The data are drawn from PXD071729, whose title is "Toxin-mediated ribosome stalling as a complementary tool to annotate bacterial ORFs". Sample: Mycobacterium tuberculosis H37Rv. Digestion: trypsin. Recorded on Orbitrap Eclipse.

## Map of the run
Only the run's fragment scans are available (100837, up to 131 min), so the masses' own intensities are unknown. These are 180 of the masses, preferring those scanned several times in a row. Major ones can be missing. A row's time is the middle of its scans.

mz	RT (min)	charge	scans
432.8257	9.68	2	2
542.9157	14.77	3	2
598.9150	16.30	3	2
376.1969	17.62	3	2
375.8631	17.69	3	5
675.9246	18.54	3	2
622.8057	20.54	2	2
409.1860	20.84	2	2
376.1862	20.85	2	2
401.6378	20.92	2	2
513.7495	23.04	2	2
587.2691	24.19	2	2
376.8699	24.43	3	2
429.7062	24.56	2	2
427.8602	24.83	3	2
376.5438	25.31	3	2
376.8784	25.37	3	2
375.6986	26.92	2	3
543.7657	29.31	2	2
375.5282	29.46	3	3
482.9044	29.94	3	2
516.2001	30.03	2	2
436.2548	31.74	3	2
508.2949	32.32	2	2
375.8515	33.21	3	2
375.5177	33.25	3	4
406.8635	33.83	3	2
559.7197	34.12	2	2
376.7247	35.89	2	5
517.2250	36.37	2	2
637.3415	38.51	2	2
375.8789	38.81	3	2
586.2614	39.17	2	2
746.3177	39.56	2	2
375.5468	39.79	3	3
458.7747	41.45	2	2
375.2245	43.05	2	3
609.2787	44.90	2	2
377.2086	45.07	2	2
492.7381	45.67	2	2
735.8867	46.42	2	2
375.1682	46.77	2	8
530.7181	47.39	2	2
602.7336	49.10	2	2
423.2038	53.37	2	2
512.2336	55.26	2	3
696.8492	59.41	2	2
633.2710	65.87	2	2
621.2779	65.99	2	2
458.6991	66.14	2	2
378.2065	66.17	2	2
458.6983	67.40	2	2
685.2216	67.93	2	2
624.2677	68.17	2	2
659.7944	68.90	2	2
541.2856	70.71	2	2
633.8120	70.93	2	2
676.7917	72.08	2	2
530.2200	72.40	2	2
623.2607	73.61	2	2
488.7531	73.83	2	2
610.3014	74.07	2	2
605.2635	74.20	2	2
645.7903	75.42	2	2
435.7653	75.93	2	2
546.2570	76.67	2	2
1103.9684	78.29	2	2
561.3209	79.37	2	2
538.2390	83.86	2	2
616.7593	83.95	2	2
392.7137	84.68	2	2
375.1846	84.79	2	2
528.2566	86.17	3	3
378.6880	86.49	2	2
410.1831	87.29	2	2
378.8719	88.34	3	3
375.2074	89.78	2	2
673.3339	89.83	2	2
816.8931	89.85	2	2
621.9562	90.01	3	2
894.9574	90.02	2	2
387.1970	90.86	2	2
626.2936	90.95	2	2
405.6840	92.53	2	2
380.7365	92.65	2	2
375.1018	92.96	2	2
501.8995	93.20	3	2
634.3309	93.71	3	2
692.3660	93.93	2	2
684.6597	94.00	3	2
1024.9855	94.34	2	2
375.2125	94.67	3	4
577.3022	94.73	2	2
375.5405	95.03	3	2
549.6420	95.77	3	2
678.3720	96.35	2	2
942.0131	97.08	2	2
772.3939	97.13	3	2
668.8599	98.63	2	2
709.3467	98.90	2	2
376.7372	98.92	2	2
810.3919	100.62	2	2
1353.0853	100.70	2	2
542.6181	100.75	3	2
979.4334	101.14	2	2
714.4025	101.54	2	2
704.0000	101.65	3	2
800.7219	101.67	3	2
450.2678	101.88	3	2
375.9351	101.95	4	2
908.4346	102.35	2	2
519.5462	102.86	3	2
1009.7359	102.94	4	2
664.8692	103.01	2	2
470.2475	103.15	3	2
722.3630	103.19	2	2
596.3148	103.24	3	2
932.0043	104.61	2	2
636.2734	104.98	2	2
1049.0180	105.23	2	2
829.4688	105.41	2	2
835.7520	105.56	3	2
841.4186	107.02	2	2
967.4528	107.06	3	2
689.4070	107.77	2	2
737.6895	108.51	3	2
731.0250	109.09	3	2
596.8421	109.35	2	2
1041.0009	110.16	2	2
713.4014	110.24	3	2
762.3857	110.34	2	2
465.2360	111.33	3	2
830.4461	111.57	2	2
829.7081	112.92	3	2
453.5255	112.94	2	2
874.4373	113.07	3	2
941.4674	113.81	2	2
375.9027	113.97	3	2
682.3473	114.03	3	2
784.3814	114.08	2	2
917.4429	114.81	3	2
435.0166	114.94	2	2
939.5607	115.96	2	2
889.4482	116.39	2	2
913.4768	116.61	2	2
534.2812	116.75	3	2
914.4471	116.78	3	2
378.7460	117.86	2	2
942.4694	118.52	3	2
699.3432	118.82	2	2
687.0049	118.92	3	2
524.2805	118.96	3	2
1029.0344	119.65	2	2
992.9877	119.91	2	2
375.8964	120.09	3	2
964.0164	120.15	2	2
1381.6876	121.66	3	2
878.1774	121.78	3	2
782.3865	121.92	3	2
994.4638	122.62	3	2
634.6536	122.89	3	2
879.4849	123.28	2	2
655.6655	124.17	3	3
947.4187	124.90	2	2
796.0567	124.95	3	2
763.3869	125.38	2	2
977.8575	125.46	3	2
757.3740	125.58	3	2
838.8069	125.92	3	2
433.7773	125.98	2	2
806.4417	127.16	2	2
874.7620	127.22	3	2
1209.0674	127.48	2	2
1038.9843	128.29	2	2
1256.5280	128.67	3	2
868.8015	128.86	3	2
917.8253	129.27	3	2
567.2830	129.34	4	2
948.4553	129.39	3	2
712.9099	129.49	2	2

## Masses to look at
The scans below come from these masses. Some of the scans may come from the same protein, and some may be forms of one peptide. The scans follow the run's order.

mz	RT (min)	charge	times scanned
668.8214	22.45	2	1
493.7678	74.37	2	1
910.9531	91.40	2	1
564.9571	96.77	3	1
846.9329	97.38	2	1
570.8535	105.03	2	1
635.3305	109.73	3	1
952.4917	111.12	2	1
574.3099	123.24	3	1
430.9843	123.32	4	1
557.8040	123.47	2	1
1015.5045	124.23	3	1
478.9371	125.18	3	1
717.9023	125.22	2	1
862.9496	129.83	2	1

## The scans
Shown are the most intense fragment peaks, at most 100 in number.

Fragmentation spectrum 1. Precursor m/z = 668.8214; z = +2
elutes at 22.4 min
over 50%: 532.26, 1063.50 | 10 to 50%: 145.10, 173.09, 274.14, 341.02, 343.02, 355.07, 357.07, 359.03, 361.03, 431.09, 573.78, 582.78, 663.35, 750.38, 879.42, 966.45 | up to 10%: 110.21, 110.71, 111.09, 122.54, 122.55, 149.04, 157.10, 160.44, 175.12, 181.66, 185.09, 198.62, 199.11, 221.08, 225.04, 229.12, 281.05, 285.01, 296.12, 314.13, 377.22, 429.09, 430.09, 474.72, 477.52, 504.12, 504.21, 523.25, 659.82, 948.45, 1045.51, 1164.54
Assignments: {"y1 +R": 175.12, "y3 +TT": 377.22, "y6 +GTQ": 663.35, "y7 +S": 750.38, "y8 +E": 879.42, "y9 +S": 966.45, "y10 +P": 1063.50, "y10^2": 532.26, "y11 +T": 1164.54, "y11^2": 582.78, "b2 +TA": 173.09, "b3 +T": 274.14, "y9-18": 948.45, "y9-18^2": 474.72, "y10-18^2": 523.25, "y11-18^2": 573.78, "a2": 145.10, "prec-18^2": 659.82, "PS-28 internal": 157.10, "PS internal": 185.09, "TP internal": 199.11, "PSE-18 internal": 296.12, "PSE internal": 314.13}
Top hit: TATPSESGTQTTR
Estimated confidence: confident
Protein: Putative lipoprotein LppO (lppO, P9WK71)

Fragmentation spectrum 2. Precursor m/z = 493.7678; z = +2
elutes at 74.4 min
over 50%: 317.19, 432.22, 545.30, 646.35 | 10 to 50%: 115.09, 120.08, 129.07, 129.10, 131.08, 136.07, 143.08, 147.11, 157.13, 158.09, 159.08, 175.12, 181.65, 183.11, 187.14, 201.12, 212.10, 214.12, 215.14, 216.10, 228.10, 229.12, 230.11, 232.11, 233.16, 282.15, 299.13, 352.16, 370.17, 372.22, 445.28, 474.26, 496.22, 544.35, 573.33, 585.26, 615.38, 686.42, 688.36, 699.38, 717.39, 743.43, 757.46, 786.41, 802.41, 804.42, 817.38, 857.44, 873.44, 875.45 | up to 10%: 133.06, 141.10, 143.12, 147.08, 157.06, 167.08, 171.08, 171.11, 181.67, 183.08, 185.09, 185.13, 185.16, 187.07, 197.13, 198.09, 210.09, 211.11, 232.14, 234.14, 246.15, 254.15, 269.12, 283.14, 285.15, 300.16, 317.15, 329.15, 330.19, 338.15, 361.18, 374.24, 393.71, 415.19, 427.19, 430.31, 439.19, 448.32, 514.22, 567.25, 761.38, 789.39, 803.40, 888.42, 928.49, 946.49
Assignments: {"y1 +R": 175.12, "y2 +G": 232.14, "y3 +E": 361.18, "y4 +L": 474.26, "y5 +V": 573.33, "y6 +D": 688.36, "y7 +N": 802.41, "y8 +A": 873.44, "b2 +LA": 185.13, "y1-17": 158.09, "y4-17^2": 229.12, "b3-17": 282.15, "a2": 157.13}
Top hit: LANDVLEGR
Estimated confidence: fairly confident
Protein: Probable acyl-CoA dehydrogenase FadE10 (fadE10, P9WQF7)
Likely also present: GASSAASAASATIDAAR (3+), giving b2 129.07, b3 216.10, y2 246.15, y3 317.19, y4 432.22, y5 545.30, y6 646.35, y7 717.39, y8 804.42, y9 875.45, y10 946.49

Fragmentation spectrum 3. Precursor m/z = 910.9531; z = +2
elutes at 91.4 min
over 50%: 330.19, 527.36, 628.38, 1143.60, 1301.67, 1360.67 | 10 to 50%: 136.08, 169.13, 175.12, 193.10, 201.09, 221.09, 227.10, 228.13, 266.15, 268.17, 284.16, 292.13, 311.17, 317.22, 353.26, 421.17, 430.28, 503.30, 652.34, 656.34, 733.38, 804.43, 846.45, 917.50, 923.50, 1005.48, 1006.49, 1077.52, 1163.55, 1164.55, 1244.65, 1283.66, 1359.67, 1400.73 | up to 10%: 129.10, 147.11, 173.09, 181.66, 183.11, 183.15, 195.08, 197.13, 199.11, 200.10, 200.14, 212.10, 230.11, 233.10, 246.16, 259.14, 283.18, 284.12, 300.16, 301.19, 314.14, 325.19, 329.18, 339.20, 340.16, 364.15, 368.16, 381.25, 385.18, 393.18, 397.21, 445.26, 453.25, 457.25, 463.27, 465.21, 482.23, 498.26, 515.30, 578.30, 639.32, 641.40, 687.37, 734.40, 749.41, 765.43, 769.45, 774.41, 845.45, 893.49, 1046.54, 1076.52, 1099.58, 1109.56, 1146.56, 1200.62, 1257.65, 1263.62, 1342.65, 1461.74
Assignments: {"y1 +R": 175.12, "y5": 503.30, "y7 +TE": 733.38, "y8 +A": 804.43, "y9 +I": 917.50, "y10 +E": 1046.54, "y11 +P": 1143.60, "y12 +T": 1244.65, "y13 +G": 1301.67, "y14 +V": 1400.73, "b2 +GY": 221.09, "b3 +A": 292.13, "b4 +E": 421.17, "y2-17": 259.14, "y13-18": 1283.66, "a2": 193.10, "a4": 393.18, "AEV internal": 300.16, "AGVT internal": 329.18, "YAE internal": 364.15, "imm. Y": 136.08}
Top hit: GYAEVGTPEIATEAGVTR
Estimated confidence: confident
Protein: Probable transcriptional regulatory protein (Rv0078, O53623)
Likely also present: AGVMTPVSAC(cam)ASGAEAIAR (2+), giving b3 228.13, y2 246.16, y4 430.28, y8 774.41, y9 845.45, y10 1005.48, y11 1076.52, y12 1163.55, y14 1359.67

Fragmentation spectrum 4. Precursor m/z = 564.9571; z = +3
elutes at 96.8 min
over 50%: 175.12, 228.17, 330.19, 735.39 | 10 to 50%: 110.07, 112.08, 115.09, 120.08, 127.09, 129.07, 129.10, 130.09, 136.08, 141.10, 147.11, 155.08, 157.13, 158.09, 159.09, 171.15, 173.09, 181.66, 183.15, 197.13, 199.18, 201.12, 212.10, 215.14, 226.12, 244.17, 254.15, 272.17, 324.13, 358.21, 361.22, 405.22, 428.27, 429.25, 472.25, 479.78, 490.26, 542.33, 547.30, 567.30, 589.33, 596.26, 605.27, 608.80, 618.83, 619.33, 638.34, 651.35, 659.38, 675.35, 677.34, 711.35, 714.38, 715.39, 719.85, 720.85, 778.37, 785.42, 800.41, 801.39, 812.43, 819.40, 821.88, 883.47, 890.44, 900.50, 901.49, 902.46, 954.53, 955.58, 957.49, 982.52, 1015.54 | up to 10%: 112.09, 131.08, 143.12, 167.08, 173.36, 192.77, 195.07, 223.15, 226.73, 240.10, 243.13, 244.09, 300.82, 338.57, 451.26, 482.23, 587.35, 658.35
Assignments: {"y1 +K": 147.11, "y2 +P": 244.17, "y3 +N": 358.21, "y4 +A": 429.25, "y5 +L": 542.33, "y7 +GD": 714.38, "y8 +A": 785.42, "y10 +TA": 957.49, "y1-18": 129.10, "y1-17": 130.09, "b6-18": 605.27, "b8-18": 819.40, "b9-18": 890.44, "a2": 173.09, "imm. H": 110.07}
Top hit: EAVDAHLTAAGDLANPK
Estimated confidence: confident
Protein: Probable acyl-CoA dehydrogenase FadE10 (fadE10, P9WQF7)

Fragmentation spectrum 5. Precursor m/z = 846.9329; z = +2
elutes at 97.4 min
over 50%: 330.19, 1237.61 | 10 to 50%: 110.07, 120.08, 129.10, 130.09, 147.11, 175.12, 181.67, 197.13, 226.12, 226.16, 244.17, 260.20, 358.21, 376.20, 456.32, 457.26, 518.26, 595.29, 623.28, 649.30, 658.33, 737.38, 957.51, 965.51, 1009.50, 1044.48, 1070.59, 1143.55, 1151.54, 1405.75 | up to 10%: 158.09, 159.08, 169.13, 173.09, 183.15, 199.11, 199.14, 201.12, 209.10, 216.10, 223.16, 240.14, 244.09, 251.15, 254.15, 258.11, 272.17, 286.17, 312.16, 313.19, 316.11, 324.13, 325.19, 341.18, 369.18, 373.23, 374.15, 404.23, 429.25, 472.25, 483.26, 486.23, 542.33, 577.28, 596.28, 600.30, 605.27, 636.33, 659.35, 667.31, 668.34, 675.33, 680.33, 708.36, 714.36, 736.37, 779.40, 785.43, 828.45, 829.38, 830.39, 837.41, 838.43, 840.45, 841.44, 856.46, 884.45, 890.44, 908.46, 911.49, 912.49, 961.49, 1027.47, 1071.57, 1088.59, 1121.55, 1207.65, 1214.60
Same neutral mass as scan 4, at another charge. Shared peaks include scan 4's y1, y2, y3, y4, y5, y8 and y10.
Assignments: {"y1 +K": 147.11, "y2 +P": 244.17, "y3 +N": 358.21, "y4 +A": 429.25, "y5 +L": 542.33, "y8 +AGD": 785.43, "y9 +A": 856.46, "y10 +T": 957.51, "y11 +L": 1070.59, "y12 +H": 1207.65, "b5": 486.23, "b6 +H": 623.28, "b7 +L": 736.37, "b8 +T": 837.41, "b9 +A": 908.46, "b12 +AGD": 1151.54, "b14^2 +LA": 668.34, "y1-18": 129.10, "y1-17": 130.09, "y2-18": 226.16, "y3-17": 341.18, "b6-18": 605.27, "b9-18": 890.44, "b10-18": 961.49, "a2": 173.09, "a6": 595.29, "prec-17^2": 838.43, "AGD internal": 244.09, "DAH internal": 324.13, "imm. H": 110.07}
Top hit: EAVDAHLTAAGDLANPK
Estimated confidence: confident
Protein: Probable acyl-CoA dehydrogenase FadE10 (fadE10, P9WQF7)

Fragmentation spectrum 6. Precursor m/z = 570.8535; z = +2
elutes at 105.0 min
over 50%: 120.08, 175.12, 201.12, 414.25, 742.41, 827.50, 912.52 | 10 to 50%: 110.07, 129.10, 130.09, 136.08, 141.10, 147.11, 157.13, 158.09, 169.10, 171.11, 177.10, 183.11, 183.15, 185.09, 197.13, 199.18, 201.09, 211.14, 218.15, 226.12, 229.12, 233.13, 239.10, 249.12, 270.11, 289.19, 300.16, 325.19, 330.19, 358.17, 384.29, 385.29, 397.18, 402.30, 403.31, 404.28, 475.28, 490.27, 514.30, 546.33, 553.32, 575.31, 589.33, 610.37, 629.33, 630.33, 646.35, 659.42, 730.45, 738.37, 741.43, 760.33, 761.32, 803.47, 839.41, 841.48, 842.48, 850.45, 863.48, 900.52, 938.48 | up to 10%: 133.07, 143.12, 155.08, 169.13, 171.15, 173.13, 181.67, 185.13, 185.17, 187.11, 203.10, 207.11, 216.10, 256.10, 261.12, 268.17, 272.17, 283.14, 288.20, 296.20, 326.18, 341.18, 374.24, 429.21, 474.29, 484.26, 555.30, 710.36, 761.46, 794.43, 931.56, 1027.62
Assignments: {"y1 +K": 147.11, "y2 +A": 218.15, "y4 +GV": 374.24, "y5 +T": 475.28, "y6 +A": 546.33, "y7 +I": 659.42, "y8 +A": 730.45, "y9 +P": 827.50, "y9^2": 414.25, "y11 +SL": 1027.62, "b2 +LS": 201.12, "y1-18": 129.10, "y1-17": 130.09, "b2-18": 183.11, "b3-18": 296.20, "a2": 173.13}
Top hit: LSLPAIATGVAK
Estimated confidence: confident
Protein: Probable acyl-CoA dehydrogenase FadE10 (fadE10, P9WQF7)
Likely also present: TGHTTFDVGFANTAAAK (3+), giving y3 289.19, b4 397.18, y6 575.31, y7 646.35, b7 760.33, y9 850.45

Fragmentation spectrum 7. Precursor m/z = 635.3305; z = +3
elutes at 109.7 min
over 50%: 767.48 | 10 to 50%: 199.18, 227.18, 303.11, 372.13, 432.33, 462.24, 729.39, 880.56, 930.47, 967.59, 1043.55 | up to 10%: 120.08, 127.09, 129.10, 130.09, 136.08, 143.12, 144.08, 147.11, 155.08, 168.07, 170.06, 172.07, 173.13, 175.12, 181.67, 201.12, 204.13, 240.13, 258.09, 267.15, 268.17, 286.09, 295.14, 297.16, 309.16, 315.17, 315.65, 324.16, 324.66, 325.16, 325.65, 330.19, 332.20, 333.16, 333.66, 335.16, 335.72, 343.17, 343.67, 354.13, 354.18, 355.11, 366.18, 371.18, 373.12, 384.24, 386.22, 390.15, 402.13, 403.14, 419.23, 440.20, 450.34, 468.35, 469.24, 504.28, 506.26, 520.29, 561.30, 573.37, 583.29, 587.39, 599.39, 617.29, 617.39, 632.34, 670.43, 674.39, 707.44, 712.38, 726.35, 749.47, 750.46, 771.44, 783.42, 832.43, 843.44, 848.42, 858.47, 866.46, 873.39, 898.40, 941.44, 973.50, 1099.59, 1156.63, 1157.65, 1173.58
Assignments: {"y1 +R": 175.12, "y4 +TVE": 504.28, "y6 +GI": 674.39, "y7 +P": 771.44, "y7^2": 386.22, "y8 +S": 858.47, "y9 +D": 973.50, "y11 +EA": 1173.58, "b4": 315.17, "b7 +AFV": 632.34, "b4-18": 297.16, "imm. F": 120.08}
Top hit: GGISAFVVEADSPGITVER
Estimated confidence: fairly confident
Protein: Probable acyl-CoA dehydrogenase FadE10 (fadE10, P9WQF7)
Likely also present: NGMSIPPALTLR (2+), giving b2 172.07, b3 303.11, b4 390.15, y5 573.37, y6 670.43, y7 767.48, y8 880.56, y9 967.59

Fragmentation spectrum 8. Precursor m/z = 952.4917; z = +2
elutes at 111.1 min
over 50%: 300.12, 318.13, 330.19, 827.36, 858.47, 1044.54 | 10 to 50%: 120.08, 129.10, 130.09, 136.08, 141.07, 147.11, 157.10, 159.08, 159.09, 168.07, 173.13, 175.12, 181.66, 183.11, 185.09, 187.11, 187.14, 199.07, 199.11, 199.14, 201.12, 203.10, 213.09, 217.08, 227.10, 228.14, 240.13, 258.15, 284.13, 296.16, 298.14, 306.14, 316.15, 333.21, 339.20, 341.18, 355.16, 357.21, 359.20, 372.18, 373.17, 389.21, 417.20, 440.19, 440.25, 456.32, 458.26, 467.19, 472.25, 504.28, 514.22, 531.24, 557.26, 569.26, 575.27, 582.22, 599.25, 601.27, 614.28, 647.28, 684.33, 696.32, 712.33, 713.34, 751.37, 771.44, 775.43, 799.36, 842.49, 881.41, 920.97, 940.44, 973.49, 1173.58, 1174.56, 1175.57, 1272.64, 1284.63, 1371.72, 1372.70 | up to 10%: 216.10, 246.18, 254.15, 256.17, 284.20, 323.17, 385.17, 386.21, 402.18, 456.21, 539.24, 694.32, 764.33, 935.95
The same neutral mass as scan 7, at another charge. Shared peaks include scan 7's y1, y4, y7, y8, y9 and y11.
Assignments: {"y1 +R": 175.12, "y4 +TVE": 504.28, "y7 +PGI": 771.44, "y8 +S": 858.47, "y9 +D": 973.49, "y10 +A": 1044.54, "y11 +E": 1173.58, "y12 +V": 1272.64, "y13 +V": 1371.72, "b3 +GGI": 228.14, "b5 +SA": 386.21, "GIS-18 internal": 240.13, "GIS internal": 258.15, "DSP internal": 300.12, "SAF internal": 306.14, "imm. F": 120.08}
Top hit: GGISAFVVEADSPGITVER
Estimated confidence: confident
Protein: Probable acyl-CoA dehydrogenase FadE10 (fadE10, P9WQF7)

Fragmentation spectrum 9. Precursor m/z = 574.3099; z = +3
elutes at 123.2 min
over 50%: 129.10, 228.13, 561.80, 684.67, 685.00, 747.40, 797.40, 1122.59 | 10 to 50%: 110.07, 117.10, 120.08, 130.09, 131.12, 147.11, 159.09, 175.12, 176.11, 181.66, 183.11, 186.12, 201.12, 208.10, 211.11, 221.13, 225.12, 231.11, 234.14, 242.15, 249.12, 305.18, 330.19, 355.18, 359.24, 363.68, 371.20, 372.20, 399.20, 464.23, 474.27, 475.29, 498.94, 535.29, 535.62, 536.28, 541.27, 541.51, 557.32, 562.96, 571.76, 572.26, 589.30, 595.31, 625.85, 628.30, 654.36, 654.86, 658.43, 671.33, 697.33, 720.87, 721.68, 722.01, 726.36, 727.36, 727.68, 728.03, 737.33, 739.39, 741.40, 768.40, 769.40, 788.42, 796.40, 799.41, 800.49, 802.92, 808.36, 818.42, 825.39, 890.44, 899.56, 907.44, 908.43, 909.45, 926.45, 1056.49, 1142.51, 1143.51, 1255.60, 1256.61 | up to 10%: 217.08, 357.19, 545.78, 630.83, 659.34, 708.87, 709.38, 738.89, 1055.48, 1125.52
Assignments: {"y1 +K": 147.11, "y2 +S": 234.14, "y3 +A": 305.18, "y5 +AV": 475.29, "y7 +HE": 741.40, "y7^2": 371.20, "y9 +GQ": 926.45, "y11 +PV": 1122.59, "y11^2": 561.80, "y12^2 +K": 625.85, "y13^2 +G": 654.36, "y14^2 +W": 747.40, "b2 +VQ": 228.13, "b12^2": 659.34, "b13^2 +V": 708.87, "y1-18": 129.10, "y1-17": 130.09, "y9-17": 909.45, "y14-17^2": 738.89, "y15-17^2": 802.92, "b2-17": 211.11, "AVA internal": 242.15, "WGK internal": 372.20, "imm. H": 110.07, "imm. W": 159.09, "y13^2 isotope": 654.86, "b13^2 isotope": 709.38}
Top hit: VQWGKPVGQHEAVASK
Estimated confidence: confident
Protein: Probable acyl-CoA dehydrogenase FadE10 (fadE10, P9WQF7)

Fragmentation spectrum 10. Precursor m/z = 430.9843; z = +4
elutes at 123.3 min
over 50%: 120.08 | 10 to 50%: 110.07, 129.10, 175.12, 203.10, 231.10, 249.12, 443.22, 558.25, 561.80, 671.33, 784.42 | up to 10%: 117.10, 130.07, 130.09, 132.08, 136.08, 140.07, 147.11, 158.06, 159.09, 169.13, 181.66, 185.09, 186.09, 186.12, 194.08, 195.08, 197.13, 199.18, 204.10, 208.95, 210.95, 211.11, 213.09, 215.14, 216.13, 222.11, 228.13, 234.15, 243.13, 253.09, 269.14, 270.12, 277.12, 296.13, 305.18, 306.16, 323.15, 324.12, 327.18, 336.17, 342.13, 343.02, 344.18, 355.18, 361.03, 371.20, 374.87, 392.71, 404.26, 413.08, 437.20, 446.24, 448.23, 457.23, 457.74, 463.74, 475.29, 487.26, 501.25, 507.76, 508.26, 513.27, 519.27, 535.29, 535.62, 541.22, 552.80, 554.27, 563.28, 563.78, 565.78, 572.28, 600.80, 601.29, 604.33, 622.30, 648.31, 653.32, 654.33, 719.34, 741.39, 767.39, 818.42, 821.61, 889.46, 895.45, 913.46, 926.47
The same neutral mass as scan 9, at another charge and at about the same time. Recurring here: that scan's y1, y2, y3, y5, y7, y7^2, y9 and y11^2.
Assignments: {"y1 +K": 147.11, "y2 +S": 234.15, "y3 +A": 305.18, "y4 +V": 404.26, "y5 +A": 475.29, "y6 +E": 604.33, "y7 +H": 741.39, "y7^2": 371.20, "y9 +GQ": 926.47, "y9^2": 463.74, "y10^2 +V": 513.27, "y11^2 +P": 561.80, "y11^3": 374.87, "b2 +VQ": 228.13, "y1-18": 129.10, "y1-17": 130.09, "y2-18": 216.13, "y11-18^2": 552.80, "b2-17": 211.11, "imm. H": 110.07, "imm. W": 159.09}
Top hit: VQWGKPVGQHEAVASK
Estimated confidence: fairly confident
Protein: Probable acyl-CoA dehydrogenase FadE10 (fadE10, P9WQF7)
Likely also present: FETELLDHMR (3+), giving y1 175.12, b2 277.12, y2 306.16, y3 443.22, y4 558.25, y5 671.33, y6 784.42, y7 913.46

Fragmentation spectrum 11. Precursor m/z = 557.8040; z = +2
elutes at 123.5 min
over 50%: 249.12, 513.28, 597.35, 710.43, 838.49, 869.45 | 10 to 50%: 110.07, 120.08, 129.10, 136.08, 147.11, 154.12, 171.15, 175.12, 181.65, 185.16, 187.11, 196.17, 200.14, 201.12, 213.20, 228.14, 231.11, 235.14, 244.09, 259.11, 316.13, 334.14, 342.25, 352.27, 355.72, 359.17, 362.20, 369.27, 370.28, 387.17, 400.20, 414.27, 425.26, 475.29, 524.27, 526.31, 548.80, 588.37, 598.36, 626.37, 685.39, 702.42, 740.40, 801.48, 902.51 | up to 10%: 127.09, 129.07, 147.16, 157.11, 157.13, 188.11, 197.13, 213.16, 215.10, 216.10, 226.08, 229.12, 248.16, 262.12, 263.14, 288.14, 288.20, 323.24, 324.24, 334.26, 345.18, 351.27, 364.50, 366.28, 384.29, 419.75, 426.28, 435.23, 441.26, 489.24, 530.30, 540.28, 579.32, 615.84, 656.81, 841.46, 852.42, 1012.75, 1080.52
Assignments: {"y1 +R": 175.12, "y2 +L": 288.20, "y3 +H": 425.26, "y4 +T": 526.31, "y5 +A": 597.35, "y6 +L": 710.43, "y6^2": 355.72, "y8 +GA": 838.49, "y8^2": 419.75, "b3 +EFG": 334.14, "y1-18": 157.11, "b2-18": 259.11, "b3-18": 316.13, "b4-18": 387.17, "a2": 249.12, "prec-18^2": 548.80, "imm. H": 110.07, "imm. F": 120.08}
Top hit: EFGALATHLR
Estimated confidence: confident
Protein: Probable acyl-CoA dehydrogenase FadE10 (fadE10, P9WQF7)

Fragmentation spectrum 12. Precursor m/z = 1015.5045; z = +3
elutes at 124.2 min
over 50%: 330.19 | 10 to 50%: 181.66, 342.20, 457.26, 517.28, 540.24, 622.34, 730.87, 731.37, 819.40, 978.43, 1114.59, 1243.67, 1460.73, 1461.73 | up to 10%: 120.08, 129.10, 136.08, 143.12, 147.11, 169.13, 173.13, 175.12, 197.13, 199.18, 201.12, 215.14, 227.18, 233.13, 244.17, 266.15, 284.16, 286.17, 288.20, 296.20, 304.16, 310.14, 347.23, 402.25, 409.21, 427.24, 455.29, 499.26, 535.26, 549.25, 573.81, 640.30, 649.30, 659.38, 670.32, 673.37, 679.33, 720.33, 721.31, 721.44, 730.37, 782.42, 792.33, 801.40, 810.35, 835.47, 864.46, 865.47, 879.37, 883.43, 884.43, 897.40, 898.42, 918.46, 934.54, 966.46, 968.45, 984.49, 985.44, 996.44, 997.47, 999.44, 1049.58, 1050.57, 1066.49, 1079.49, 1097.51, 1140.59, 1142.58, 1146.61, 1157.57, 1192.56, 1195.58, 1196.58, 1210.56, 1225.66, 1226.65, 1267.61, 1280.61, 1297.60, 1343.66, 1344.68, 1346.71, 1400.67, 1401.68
Assignments: {"y1 +K": 147.11, "y3 +SL": 347.23, "y7": 721.44, "y8 +N": 835.47, "y9 +V": 934.54, "y11 +PD": 1146.61, "y11^2": 573.81, "y12 +P": 1243.67, "y12^2": 622.34, "b8": 810.35, "b10 +SV": 996.44, "b11^2 +T": 549.25, "b12 +L": 1210.56, "b13 +S": 1297.60, "b13^2": 649.30, "y1-18": 129.10, "y12-18": 1225.66, "y12-17": 1226.65, "b8-18": 792.33, "b9-18": 879.37, "b10-18": 978.43, "b11-18": 1079.49, "b11-18^2": 540.24, "b12-18": 1192.56, "b13-18^2": 640.30, "a10": 968.45, "PPD internal": 310.14, "PPDV internal": 409.21, "imm. F": 120.08}
Top hit: VNAHDDSASVTLSLSDSTPPDVNGFGISLK at M+1
Estimated confidence: fairly confident
Protein: Putative lipoprotein LppO (lppO, P9WK71)

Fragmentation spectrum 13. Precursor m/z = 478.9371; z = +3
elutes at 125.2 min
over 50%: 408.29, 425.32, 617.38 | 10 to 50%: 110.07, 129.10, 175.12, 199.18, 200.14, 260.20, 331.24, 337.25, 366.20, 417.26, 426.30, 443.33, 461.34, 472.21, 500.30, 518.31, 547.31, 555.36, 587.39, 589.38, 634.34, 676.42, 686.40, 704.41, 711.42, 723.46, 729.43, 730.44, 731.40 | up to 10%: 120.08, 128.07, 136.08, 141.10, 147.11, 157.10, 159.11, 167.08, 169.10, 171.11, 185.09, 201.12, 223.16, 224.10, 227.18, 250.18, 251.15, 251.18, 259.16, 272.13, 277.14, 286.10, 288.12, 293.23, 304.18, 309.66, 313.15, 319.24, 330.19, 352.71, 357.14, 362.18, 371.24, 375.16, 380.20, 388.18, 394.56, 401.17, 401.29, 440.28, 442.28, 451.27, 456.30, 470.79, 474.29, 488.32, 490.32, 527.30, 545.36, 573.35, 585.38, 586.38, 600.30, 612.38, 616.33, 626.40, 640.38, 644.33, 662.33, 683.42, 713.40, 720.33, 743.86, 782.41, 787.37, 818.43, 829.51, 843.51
Assignments: {"y2 +KL": 260.20, "y3 +A": 331.24, "y5 +SE": 547.31, "y6 +S": 634.34, "y7 +P": 731.40, "y7^2": 366.20, "y8 +S": 818.43, "b3 +RFL": 417.26, "b4 +T": 518.31, "b5 +V": 617.38, "b6 +S": 704.41, "b6^2": 352.71, "y6-18": 616.33, "b4-18": 500.30, "b6-18": 686.40, "a4": 490.32, "a5": 589.38, "a6": 676.42, "SEA internal": 288.12, "SSEA internal": 375.16, "PSSE internal": 401.17, "PSSEA internal": 472.21, "PSSEAK internal": 600.30, "imm. F": 120.08}
Top hit: RFLTVSPSSEAKL
Estimated confidence: confident
Protein: Probable acyl-CoA dehydrogenase FadE10 (fadE10, P9WQF7)

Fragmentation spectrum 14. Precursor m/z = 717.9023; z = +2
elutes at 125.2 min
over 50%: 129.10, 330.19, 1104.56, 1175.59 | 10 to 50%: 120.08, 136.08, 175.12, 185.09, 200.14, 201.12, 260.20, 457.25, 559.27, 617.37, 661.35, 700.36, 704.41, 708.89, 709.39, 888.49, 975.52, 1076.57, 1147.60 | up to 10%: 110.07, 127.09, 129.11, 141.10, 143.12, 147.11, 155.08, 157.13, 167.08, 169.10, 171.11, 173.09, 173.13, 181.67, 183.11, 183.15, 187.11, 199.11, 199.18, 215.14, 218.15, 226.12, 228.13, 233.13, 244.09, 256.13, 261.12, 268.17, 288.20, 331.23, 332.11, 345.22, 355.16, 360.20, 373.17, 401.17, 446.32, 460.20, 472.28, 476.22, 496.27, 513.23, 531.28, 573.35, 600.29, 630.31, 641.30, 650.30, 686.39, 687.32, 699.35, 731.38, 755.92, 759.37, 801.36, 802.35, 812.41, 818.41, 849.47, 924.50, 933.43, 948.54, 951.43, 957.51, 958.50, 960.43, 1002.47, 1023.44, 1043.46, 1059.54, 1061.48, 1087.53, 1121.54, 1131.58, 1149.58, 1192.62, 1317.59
The same neutral mass as scan 13, at another charge and at about the same time. The peaks in common include scan 13's b5, b6, y2, y3 and y8.
Assignments: {"y2 +KL": 260.20, "y3 +A": 331.23, "y7": 731.38, "y8 +S": 818.41, "b5": 617.37, "b6 +S": 704.41, "b8 +PS": 888.49, "b9 +S": 975.52, "b10 +E": 1104.56, "b11 +A": 1175.59, "b6-18": 686.39, "b9-18": 957.51, "b9-17": 958.50, "b10-17": 1087.53, "a1": 129.11, "a10": 1076.57, "a11": 1147.60, "prec-18^2": 708.89, "prec-17^2": 709.39, "PSSEAK internal": 600.29, "imm. F": 120.08}
Top hit: RFLTVSPSSEAKL
Estimated confidence: confident
Protein: Probable acyl-CoA dehydrogenase FadE10 (fadE10, P9WQF7)

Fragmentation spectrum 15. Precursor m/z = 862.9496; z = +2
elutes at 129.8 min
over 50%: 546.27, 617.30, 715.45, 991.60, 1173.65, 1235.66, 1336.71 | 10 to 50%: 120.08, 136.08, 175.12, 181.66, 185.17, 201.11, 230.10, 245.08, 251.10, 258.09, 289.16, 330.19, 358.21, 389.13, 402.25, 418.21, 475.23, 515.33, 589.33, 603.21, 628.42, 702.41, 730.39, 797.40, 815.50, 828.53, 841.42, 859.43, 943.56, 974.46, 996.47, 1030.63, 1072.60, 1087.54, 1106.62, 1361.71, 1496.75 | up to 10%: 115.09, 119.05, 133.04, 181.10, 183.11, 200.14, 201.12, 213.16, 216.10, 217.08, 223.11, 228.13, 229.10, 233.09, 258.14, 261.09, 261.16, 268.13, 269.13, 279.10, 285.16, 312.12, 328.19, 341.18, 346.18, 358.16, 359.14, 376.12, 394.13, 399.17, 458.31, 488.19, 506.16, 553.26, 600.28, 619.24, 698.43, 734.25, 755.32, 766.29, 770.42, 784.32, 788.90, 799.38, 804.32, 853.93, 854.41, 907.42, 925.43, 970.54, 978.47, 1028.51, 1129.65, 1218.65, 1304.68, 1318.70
Assignments: {"y1 +R": 175.12, "y5": 589.33, "y6 +I": 702.41, "y7 +L": 815.50, "y8 +Q": 943.56, "y9 +E": 1072.60, "y10 +T": 1173.65, "y11 +M": 1304.68, "y12 +G": 1361.71, "b2 +YS": 251.10, "b2-18": 233.09, "b3-18": 346.18, "a2": 223.11, "imm. Y": 136.08}
Top hit: YSLGMTEQLITEAIR
Estimated confidence: confident
Protein: Probable transcriptional regulatory protein (Rv0078, O53623)
Likely also present: MPC(cam)TEDYLSLILNR (2+), giving b2 229.10, y2 289.16, b3 389.13, y3 402.25, y4 515.33, y5 628.42, y6 715.45, b6 734.25, y7 828.53, y8 991.60, y9 1106.62, y10 1235.66, y11 1336.71, y12 1496.75

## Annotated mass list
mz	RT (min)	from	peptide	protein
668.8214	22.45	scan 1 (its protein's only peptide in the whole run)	TATPSESGTQTTR	lppO (rests on one peptide)
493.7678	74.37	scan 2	LANDVLEGR	fadE10
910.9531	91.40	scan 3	GYAEVGTPEIATEAGVTR	Probable transcriptional regulatory protein (O53623)
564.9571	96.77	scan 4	EAVDAHLTAAGDLANPK	fadE10
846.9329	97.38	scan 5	EAVDAHLTAAGDLANPK	fadE10
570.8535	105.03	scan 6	LSLPAIATGVAK	fadE10
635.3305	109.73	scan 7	GGISAFVVEADSPGITVER	fadE10
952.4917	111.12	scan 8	GGISAFVVEADSPGITVER	fadE10
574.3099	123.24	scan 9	VQWGKPVGQHEAVASK	fadE10
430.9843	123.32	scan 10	VQWGKPVGQHEAVASK	fadE10
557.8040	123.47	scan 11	EFGALATHLR	fadE10
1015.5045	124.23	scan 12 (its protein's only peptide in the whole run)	VNAHDDSASVTLSLSDSTPPDVNGFGISLK at M+1	lppO (rests on one peptide)
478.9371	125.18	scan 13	RFLTVSPSSEAKL	fadE10
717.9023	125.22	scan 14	RFLTVSPSSEAKL	fadE10
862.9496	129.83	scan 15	YSLGMTEQLITEAIR	Probable transcriptional regulatory protein (O53623)

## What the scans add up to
- Scans 1 and 12: 2 peptides of Putative lipoprotein LppO (lppO, P9WK71). These scans cover residues 73-115 of its 171 residues.
- Scans 2, 4, 5, 6, 7, 8, 9, 10, 11, 13 and 14: 7 peptides of Probable acyl-CoA dehydrogenase FadE10 (fadE10, P9WQF7). These scans cover residues 227-245, 292-303, 317-332, 435-451, 488-497, 595-603 and 638-650 of its 650 residues.
- Scans 3 and 15: 2 peptides of Probable transcriptional regulatory protein (Rv0078, O53623). These scans cover residues 31-48 and 133-147 of its 201 residues.